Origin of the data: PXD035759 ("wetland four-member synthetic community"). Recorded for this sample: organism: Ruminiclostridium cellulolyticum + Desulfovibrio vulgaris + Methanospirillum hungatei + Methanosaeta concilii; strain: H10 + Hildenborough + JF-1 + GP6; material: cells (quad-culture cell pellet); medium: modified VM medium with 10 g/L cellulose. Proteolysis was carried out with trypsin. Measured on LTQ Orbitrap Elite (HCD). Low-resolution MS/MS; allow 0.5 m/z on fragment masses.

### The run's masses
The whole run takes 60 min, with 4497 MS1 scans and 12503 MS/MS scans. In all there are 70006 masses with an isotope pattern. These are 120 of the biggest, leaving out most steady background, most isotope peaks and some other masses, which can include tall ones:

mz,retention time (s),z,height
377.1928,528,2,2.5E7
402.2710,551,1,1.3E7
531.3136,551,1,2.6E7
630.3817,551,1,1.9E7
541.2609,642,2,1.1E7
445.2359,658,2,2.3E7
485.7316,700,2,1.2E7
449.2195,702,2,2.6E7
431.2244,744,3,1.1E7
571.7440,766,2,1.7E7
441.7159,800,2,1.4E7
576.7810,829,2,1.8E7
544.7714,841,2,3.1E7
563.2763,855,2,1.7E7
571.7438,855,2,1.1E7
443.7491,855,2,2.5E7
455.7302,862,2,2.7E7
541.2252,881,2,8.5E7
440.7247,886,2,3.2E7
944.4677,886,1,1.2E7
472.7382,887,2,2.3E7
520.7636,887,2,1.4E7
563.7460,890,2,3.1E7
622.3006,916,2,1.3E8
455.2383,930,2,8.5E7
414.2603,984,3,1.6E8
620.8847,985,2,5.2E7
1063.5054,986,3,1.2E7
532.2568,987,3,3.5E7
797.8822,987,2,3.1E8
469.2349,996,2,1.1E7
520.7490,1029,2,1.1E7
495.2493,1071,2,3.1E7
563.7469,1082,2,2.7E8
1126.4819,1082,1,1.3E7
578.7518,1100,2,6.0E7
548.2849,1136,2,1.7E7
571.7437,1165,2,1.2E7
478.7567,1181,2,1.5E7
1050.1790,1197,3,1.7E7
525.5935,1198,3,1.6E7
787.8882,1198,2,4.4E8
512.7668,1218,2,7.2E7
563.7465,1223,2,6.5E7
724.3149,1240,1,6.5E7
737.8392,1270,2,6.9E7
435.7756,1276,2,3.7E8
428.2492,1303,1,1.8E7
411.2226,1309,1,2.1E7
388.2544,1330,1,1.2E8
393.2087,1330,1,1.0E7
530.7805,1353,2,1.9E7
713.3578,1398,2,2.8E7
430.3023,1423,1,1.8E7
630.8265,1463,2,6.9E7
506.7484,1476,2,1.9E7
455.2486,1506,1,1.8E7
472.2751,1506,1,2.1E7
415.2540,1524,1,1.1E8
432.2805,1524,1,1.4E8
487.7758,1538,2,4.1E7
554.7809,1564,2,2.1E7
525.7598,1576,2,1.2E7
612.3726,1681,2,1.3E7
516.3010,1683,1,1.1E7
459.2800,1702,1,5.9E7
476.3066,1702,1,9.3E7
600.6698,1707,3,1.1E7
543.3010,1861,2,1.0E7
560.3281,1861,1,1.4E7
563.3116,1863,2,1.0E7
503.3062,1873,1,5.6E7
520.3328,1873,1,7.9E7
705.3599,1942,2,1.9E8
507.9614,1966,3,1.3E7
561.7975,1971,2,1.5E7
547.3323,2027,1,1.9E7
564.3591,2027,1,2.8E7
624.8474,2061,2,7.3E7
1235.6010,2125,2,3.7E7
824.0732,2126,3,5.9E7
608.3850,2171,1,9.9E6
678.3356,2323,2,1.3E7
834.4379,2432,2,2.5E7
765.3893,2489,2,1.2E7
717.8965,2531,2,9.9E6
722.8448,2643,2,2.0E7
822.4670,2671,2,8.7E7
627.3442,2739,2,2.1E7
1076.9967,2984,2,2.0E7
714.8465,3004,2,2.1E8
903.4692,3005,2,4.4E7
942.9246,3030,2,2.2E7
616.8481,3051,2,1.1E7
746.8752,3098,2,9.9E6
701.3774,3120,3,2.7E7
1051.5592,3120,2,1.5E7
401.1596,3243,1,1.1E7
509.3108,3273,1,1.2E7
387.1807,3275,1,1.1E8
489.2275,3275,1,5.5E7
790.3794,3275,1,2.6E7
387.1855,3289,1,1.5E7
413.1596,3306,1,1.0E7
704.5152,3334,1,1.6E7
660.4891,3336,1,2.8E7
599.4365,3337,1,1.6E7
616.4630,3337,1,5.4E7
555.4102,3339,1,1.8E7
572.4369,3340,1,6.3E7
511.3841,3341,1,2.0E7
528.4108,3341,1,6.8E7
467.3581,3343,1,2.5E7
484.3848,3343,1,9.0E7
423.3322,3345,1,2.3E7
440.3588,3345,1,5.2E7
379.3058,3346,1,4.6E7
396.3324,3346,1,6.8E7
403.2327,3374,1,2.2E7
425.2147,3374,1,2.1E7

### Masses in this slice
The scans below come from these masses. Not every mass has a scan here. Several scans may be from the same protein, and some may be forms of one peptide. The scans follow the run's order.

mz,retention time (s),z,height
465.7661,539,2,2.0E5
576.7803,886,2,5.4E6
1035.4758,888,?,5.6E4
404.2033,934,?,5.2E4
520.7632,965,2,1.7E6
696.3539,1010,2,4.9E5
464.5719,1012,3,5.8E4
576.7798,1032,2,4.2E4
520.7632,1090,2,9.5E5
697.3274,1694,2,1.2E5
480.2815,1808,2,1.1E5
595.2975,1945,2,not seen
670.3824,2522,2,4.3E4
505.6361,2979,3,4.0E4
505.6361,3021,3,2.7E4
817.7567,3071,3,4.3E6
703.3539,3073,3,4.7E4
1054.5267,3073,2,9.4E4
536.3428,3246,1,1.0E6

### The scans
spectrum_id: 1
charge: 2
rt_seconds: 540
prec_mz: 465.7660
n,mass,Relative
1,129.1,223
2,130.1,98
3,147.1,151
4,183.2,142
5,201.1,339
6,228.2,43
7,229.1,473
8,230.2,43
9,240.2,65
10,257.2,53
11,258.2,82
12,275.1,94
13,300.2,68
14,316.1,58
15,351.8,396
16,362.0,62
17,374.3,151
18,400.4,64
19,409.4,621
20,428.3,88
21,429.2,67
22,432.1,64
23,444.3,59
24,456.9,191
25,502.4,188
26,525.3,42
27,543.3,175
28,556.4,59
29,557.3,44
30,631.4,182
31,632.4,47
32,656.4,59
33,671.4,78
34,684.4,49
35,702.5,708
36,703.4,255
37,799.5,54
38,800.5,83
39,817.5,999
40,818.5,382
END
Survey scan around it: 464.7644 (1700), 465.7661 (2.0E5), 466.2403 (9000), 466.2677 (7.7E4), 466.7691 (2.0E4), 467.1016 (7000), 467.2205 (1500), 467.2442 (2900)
Suggested sequence: IDAEKVQK 99%
Matched peaks:
mz,ion
147.1,y1
275.1,y2
374.3,y3
502.4,y4
631.4,y5
316.1,y5^2
702.5,y6
351.8,y6^2
817.5,y7
409.4,y7^2
229.1,b2
300.2,b3
429.2,b4
557.3,b5
656.4,b6
129.1,y1-H2O
257.2,y2-H2O
258.2,y2-NH3
684.4,y6-H2O
799.5,y7-H2O
800.5,y7-NH3
201.1,a2
456.9,precursor-H2O^2
632.4,y5 M+1
703.4,y6 M+1
818.5,y7 M+1

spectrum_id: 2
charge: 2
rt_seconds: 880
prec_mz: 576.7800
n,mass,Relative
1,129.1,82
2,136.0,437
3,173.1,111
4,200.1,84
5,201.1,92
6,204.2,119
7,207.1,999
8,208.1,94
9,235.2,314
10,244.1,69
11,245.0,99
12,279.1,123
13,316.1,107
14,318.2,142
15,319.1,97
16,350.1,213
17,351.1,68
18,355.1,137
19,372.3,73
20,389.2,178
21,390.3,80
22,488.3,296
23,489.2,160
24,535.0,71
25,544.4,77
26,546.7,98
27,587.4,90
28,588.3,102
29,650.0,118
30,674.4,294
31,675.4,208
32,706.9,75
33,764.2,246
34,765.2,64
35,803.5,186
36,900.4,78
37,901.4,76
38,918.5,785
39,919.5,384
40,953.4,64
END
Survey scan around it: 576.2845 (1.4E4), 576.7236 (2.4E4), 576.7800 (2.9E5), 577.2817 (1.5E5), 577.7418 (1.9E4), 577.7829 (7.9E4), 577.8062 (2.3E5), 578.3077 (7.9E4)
Suggested sequence: AYDQ[+0.9840]SVVANGK 80%; alternatively AYDQSVVAN[+0.9840]GK 15%
These differ only in where the modification sits.
Matched peaks under the best match:
mz,ion
204.2,y2
318.2,y3
389.2,y4
488.3,y5
587.4,y6
674.4,y7
803.5,y8
918.5,y9
235.2,b2
350.1,b3
129.1,y1-H2O
372.3,y4-NH3
900.4,y9-H2O
207.1,a2
136.0,immonium Y
351.1,b3 M+1
919.5,y9 M+1

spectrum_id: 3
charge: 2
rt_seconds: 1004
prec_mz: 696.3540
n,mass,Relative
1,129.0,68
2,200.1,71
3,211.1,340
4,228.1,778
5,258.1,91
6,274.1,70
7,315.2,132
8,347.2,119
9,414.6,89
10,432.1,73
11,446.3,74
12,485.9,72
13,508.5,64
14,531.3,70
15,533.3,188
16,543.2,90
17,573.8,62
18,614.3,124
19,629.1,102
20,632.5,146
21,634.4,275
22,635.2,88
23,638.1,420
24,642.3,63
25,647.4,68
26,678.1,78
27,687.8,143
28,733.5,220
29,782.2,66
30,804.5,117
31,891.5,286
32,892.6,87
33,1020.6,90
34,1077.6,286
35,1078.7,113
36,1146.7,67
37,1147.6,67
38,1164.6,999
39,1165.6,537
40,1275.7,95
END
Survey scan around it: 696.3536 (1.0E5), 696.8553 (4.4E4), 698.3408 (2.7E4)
Suggested sequence: VQSGESAVTSVAEK 99%
Matched peaks:
mz,ion
347.2,y3
446.3,y4
533.3,y5
634.4,y6
733.5,y7
804.5,y8
891.5,y9
1020.6,y10
1077.6,y11
1164.6,y12
228.1,b2
315.2,b3
129.0,y1-H2O
258.1,y2-H2O
1146.7,y12-H2O
1147.6,y12-NH3
573.8,y12-H2O^2
638.1,y13-H2O^2
211.1,b2-NH3
642.3,b7-NH3
200.1,a2
892.6,y9 M+1
1078.7,y11 M+1
1165.6,y12 M+1

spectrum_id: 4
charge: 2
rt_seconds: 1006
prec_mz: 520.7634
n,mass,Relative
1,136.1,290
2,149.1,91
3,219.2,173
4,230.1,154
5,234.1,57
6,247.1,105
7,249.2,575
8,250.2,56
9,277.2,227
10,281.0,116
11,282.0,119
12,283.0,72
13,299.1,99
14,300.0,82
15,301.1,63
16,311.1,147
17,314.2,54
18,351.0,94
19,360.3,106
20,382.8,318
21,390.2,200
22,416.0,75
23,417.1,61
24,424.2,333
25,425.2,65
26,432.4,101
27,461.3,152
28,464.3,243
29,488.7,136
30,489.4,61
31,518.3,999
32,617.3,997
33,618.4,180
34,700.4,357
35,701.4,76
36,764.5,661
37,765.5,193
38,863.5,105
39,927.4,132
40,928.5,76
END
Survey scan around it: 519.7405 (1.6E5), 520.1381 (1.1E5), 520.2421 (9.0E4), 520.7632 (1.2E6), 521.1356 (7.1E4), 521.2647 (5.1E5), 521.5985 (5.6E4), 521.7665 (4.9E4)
Suggested sequence: IYM[+15.9949]VGAGTGR 99%
Matched peaks:
mz,ion
390.2,y4
461.3,y5
518.3,y6
617.3,y7
764.5,y8
382.8,y8^2
927.4,y9
464.3,y9^2
277.2,b2
424.2,b3
249.2,a2
136.1,immonium Y
425.2,b3 M+1
618.4,y7 M+1
765.5,y8 M+1
928.5,y9 M+1

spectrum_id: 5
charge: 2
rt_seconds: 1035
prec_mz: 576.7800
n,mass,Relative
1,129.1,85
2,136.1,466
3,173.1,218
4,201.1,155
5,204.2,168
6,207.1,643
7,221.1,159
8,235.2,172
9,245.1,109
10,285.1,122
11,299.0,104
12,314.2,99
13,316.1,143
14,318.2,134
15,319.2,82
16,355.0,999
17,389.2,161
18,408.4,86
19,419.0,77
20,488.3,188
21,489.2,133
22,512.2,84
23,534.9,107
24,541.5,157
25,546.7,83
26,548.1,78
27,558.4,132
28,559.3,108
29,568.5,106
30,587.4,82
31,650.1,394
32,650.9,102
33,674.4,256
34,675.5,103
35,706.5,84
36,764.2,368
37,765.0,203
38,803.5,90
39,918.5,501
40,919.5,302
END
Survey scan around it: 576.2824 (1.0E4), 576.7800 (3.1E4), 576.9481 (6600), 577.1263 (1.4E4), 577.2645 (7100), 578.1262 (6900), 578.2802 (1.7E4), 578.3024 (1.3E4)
Suggested sequence: AYDQ[+0.9840]SVVANGK 98%
Matched peaks:
mz,ion
204.2,y2
318.2,y3
389.2,y4
488.3,y5
587.4,y6
674.4,y7
803.5,y8
918.5,y9
541.5,y10^2
235.2,b2
129.1,y1-H2O
548.1,b5-H2O
207.1,a2
136.1,immonium Y
675.5,y7 M+1
919.5,y9 M+1

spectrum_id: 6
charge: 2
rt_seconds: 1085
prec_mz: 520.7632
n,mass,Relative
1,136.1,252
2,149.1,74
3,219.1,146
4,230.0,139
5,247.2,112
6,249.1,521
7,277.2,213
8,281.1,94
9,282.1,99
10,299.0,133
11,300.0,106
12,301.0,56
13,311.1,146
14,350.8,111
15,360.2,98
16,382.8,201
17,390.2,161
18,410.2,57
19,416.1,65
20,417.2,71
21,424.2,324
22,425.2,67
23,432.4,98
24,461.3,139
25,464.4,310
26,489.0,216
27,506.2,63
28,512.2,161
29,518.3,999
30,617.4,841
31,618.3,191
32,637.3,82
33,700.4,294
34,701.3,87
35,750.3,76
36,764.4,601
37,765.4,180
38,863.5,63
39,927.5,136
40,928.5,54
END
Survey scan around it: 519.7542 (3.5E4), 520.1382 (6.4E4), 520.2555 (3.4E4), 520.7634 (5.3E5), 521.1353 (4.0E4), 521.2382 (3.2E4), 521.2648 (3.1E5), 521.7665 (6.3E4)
The same precursor as scan 4. Recurring here: that scan's y4, y5, y6, y7, y8, y8^2, y9 and y9^2.
Suggested sequence: IYM[+15.9949]VGAGTGR 99%
Matched peaks:
mz,ion
390.2,y4
461.3,y5
518.3,y6
617.4,y7
764.4,y8
382.8,y8^2
927.5,y9
464.4,y9^2
277.2,b2
424.2,b3
506.2,b4-NH3
249.1,a2
136.1,immonium Y
425.2,b3 M+1
618.3,y7 M+1
765.4,y8 M+1
928.5,y9 M+1

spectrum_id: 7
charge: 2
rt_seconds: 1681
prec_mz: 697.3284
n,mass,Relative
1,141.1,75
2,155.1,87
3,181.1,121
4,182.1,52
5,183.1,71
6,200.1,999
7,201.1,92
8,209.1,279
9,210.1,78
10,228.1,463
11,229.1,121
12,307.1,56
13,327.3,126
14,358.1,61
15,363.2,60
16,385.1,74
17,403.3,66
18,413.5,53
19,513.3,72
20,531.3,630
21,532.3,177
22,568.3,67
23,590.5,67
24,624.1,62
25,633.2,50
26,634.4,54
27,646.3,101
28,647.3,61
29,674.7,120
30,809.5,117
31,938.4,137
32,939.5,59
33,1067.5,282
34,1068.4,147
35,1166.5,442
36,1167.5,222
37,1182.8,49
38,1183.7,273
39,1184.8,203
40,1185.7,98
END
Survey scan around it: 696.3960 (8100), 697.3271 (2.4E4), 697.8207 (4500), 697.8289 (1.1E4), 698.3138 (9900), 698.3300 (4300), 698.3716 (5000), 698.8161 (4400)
Suggested sequence: NIVEEYDPATDK 99%
Matched peaks:
mz,ion
363.2,y3
531.3,y5
646.3,y6
809.5,y7
938.4,y8
1067.5,y9
1166.5,y10
228.1,b2
327.3,b3
513.3,y5-H2O
568.3,b5-NH3
200.1,a2
532.3,y5 M+1
939.5,y8 M+1
1068.4,y9 M+1
1167.5,y10 M+1

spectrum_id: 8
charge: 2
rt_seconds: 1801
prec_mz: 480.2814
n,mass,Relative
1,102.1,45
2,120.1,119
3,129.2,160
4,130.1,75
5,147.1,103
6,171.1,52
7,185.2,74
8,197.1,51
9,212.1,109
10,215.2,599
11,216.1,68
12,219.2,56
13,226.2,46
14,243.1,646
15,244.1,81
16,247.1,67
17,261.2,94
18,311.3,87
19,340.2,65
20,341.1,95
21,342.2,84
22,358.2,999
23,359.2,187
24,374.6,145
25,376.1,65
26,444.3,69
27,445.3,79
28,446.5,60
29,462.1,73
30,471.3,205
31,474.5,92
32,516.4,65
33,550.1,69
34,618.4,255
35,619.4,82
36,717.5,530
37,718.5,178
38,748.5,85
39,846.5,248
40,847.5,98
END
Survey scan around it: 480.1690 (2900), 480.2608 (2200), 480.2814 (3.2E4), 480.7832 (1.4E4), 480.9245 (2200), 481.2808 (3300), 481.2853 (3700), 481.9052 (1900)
Suggested sequence: IEVFLPNK 99%
Matched peaks:
mz,ion
147.1,y1
261.2,y2
358.2,y3
618.4,y5
717.5,y6
846.5,y7
243.1,b2
342.2,b3
129.2,y1-H2O
340.2,y3-H2O
341.1,y3-NH3
226.2,b2-NH3
215.2,a2
120.1,immonium F
359.2,y3 M+1
619.4,y5 M+1
718.5,y6 M+1
847.5,y7 M+1

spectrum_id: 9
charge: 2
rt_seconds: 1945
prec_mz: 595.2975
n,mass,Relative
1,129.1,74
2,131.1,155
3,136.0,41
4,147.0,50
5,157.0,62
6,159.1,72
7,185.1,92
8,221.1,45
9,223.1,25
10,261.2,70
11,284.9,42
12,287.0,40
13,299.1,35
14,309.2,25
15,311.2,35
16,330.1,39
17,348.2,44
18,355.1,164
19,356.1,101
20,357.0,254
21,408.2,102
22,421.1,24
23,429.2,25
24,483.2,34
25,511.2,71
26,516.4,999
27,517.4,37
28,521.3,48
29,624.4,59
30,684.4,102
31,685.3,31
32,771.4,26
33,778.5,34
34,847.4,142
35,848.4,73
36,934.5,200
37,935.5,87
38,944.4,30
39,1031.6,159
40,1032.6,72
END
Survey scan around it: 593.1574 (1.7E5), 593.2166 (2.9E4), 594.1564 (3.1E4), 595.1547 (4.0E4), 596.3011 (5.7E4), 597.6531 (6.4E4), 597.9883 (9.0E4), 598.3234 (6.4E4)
Suggested sequence: SAPSYYIFNK 99%
Matched peaks:
mz,ion
147.0,y1
261.2,y2
408.2,y3
521.3,y4
684.4,y5
847.4,y6
934.5,y7
1031.6,y8
516.4,y8^2
159.1,b2
129.1,y1-H2O
131.1,a2
136.0,immonium Y
685.3,y5 M+1
848.4,y6 M+1
935.5,y7 M+1
1032.6,y8 M+1

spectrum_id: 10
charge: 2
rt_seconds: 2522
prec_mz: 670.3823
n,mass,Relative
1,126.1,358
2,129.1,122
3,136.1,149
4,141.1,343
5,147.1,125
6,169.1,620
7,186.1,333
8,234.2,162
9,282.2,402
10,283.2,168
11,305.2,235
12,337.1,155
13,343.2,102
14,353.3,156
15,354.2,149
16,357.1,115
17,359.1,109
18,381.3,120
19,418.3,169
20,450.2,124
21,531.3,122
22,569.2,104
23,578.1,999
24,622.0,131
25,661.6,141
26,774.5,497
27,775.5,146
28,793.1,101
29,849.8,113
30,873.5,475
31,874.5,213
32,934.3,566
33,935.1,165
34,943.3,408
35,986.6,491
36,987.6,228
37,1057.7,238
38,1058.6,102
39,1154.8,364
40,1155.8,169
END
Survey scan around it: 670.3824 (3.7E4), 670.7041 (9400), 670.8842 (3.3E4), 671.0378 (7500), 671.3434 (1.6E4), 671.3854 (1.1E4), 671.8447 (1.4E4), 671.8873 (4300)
Suggested sequence: ANPALVNELLASK 99%
Matched peaks:
mz,ion
147.1,y1
234.2,y2
305.2,y3
418.3,y4
531.3,y5
774.5,y7
873.5,y8
986.6,y9
1057.7,y10
1154.8,y11
578.1,y11^2
186.1,b2
283.2,b3
354.2,b4
129.1,y1-H2O
169.1,b2-NH3
337.1,b4-NH3
450.2,b5-NH3
661.6,precursor-H2O^2
775.5,y7 M+1
874.5,y8 M+1
987.6,y9 M+1
1058.6,y10 M+1
1155.8,y11 M+1

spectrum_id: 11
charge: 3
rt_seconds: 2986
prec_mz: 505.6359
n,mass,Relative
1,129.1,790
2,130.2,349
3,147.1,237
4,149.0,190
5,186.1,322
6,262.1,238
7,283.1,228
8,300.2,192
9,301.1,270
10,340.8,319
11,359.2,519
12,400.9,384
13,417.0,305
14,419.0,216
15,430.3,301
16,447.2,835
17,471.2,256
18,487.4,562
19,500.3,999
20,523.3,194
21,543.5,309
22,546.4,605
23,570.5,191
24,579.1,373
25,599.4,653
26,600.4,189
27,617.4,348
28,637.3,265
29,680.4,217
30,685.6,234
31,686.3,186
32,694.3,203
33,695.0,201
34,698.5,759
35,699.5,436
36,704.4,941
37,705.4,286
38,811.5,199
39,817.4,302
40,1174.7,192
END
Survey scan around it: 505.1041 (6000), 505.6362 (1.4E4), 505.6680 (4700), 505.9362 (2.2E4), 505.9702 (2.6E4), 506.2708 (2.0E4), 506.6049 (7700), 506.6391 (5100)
Suggested sequence: KPLFIVLSAVGQDK 99%
Matched peaks:
mz,ion
147.1,y1
262.1,y2
447.2,y4
546.4,y5
617.4,y6
704.4,y7
817.4,y8
694.3,y13^2
599.4,b5
698.5,b6
811.5,b7
129.1,y1-H2O
430.3,y4-NH3
680.4,b6-H2O
699.5,b6 M+1
705.4,y7 M+1

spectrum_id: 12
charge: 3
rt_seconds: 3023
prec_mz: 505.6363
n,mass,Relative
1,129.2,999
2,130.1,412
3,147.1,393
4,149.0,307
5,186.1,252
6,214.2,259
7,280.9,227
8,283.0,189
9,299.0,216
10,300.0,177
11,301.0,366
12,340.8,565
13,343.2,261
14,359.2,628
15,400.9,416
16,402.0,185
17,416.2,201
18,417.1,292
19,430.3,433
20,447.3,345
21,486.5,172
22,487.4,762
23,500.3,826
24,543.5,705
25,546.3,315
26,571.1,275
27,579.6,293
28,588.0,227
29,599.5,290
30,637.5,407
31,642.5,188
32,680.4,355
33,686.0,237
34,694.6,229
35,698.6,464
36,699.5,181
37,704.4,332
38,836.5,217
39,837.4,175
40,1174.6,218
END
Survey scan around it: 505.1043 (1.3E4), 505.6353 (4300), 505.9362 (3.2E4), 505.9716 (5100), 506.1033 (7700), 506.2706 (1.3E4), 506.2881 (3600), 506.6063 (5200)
Same precursor as scan 11. Recurring here: that scan's b5, b6, y1, y4, y5 and y7.
Suggested sequence: KPLFIVLSAVGQDK 99%
Matched peaks:
mz,ion
147.1,y1
447.3,y4
546.3,y5
704.4,y7
486.5,b4
599.5,b5
698.6,b6
129.2,y1-H2O
430.3,y4-NH3
699.5,b6 M+1

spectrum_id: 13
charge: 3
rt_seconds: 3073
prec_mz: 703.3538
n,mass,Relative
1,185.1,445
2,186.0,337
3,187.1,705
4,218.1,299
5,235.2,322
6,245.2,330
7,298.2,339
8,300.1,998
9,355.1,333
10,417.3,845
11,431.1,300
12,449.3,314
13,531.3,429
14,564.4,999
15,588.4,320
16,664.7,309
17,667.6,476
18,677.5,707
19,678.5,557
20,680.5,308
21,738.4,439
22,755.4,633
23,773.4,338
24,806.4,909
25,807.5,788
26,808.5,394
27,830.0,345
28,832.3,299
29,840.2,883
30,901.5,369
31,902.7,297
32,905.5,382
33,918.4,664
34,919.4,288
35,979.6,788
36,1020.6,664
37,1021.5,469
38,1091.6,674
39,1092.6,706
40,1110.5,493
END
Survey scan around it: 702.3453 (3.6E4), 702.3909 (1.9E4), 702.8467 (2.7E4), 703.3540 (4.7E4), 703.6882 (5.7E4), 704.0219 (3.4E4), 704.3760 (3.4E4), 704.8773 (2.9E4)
Suggested sequence: ANNMPAGVYVADVELFGAAAK 99%
Matched peaks:
mz,ion
218.1,y2
417.3,y5
564.4,y6
677.5,y7
806.4,y8
905.5,y9
1020.6,y10
1091.6,y11
300.1,b3
431.1,b4
918.4,b9
755.4,b8 or y15^2
901.5,b18-H2O^2 or b9-NH3
919.4,b9 M+1
1021.5,y10 M+1

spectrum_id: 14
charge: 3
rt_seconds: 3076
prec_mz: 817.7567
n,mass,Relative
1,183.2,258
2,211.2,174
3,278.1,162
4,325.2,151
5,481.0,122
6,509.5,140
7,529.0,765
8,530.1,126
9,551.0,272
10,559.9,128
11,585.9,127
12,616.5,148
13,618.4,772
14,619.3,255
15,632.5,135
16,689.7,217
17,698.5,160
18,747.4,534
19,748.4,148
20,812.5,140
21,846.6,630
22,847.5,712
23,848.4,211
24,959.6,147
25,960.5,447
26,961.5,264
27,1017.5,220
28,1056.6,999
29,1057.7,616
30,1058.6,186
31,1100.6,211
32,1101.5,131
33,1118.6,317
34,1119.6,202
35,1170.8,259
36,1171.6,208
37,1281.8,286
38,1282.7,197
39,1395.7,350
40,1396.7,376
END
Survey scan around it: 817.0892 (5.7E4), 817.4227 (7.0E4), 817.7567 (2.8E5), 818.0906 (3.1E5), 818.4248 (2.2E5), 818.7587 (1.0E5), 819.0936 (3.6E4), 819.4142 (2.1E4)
Suggested sequence: DGRFIEEIGTYNPIVEPVQFK 99%
Matched peaks:
mz,ion
618.4,y5
747.4,y6
846.6,y7
959.6,y8
1056.6,y9
529.0,y9^2
1170.8,y10
585.9,y10^2
847.5,b7
960.5,b8
481.0,b8^2
1017.5,b9
509.5,b9^2
1118.6,b10
559.9,b10^2
1281.8,b11
1395.7,b12
698.5,b12^2
1100.6,b10-H2O
551.0,b10-H2O^2
632.5,b11-H2O^2
619.3,y5 M+1
748.4,y6 M+1
848.4,b7 M+1
961.5,b8 M+1
1057.7,y9 M+1
1101.5,b10-H2O M+1
1119.6,b10 M+1
1171.6,y10 M+1
1282.7,b11 M+1
1396.7,b12 M+1

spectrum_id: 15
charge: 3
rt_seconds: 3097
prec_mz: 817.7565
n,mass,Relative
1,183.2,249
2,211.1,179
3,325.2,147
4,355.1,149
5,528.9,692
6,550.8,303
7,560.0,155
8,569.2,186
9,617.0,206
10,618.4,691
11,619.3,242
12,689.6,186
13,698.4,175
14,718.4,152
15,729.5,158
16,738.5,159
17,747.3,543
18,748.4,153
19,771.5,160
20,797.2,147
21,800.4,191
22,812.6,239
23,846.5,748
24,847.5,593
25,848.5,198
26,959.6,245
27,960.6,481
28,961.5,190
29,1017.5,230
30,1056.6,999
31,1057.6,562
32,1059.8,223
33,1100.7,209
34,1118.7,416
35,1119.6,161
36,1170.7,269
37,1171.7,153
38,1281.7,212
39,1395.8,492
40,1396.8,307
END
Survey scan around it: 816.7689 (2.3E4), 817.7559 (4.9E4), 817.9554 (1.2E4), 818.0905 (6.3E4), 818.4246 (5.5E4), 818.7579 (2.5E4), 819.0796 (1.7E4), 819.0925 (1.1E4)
The same precursor as scan 14 and at about the same time. Recurring here: scan 14's b12^2, y5, y6, y7, y8, y9, y9^2 and y10.
Suggested sequence: DGRFIEEIGTYNPIVEPVQFK 99%
Matched peaks:
mz,ion
618.4,y5
747.3,y6
846.5,y7
959.6,y8
1056.6,y9
528.9,y9^2
1170.7,y10
718.4,b6
960.6,b8
1017.5,b9
1118.7,b10
560.0,b10^2
1281.7,b11
1395.8,b12
698.4,b12^2
729.5,y6-H2O
550.8,b10-H2O^2
689.6,b12-H2O^2
619.3,y5 M+1
748.4,y6 M+1
961.5,b8 M+1
1057.6,y9 M+1
1119.6,b10 M+1
1171.7,y10 M+1
1396.8,b12 M+1

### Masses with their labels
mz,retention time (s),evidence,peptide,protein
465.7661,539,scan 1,IDAEKVQK,rpsP
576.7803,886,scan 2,AYDQ[+0.9840]SVVANGK (site uncertain),Kelch repeat protein (B8I4E2)
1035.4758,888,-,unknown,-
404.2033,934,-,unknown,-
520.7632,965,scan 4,IYM[+15.9949]VGAGTGR,Kelch repeat protein (B8I4E2)
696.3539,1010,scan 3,VQSGESAVTSVAEK,Peptidase S1 and S6 chymotrypsin/Hap (B8I395)
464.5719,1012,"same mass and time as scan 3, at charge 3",VQSGESAVTSVAEK,Peptidase S1 and S6 chymotrypsin/Hap (B8I395)
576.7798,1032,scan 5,AYDQ[+0.9840]SVVANGK,Kelch repeat protein (B8I4E2)
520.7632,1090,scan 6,IYM[+15.9949]VGAGTGR,Kelch repeat protein (B8I4E2)
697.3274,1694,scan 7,NIVEEYDPATDK,Kelch repeat protein (B8I4E2)
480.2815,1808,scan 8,IEVFLPNK,Peptidase S1 and S6 chymotrypsin/Hap (B8I395)
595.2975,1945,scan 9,SAPSYYIFNK,Kelch repeat protein (B8I4E2)
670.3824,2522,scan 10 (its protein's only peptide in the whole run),ANPALVNELLASK,gatB (rests on one peptide)
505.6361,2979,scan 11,KPLFIVLSAVGQDK,Stage 0 sporulation protein A homolog (B8I399)
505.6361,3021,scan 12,KPLFIVLSAVGQDK,Stage 0 sporulation protein A homolog (B8I399)
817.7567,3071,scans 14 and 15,DGRFIEEIGTYNPIVEPVQFK,rpsP
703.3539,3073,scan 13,ANNMPAGVYVADVELFGAAAK,Peptidase S1 and S6 chymotrypsin/Hap (B8I395)
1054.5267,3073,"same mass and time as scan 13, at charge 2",ANNMPAGVYVADVELFGAAAK,Peptidase S1 and S6 chymotrypsin/Hap (B8I395)
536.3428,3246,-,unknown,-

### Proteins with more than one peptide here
- Scans 1, 14 and 15: 2 peptides of Small ribosomal subunit protein bS16 (rpsP, B8I7T2). These scans cover residues 30-58 of its 81 residues.
- Scans 2, 4, 5, 6, 7 and 9: 4 peptides of Kelch repeat protein (Ccel_0108, B8I4E2). These scans cover residues 290-311, 323-333 and 407-416 of its 445 residues.
- Scans 3, 8 and 13: 3 peptides of Peptidase S1 and S6 chymotrypsin/Hap (Ccel_1890, B8I395). These scans cover residues 198-211, 274-281 and 444-464 of its 521 residues.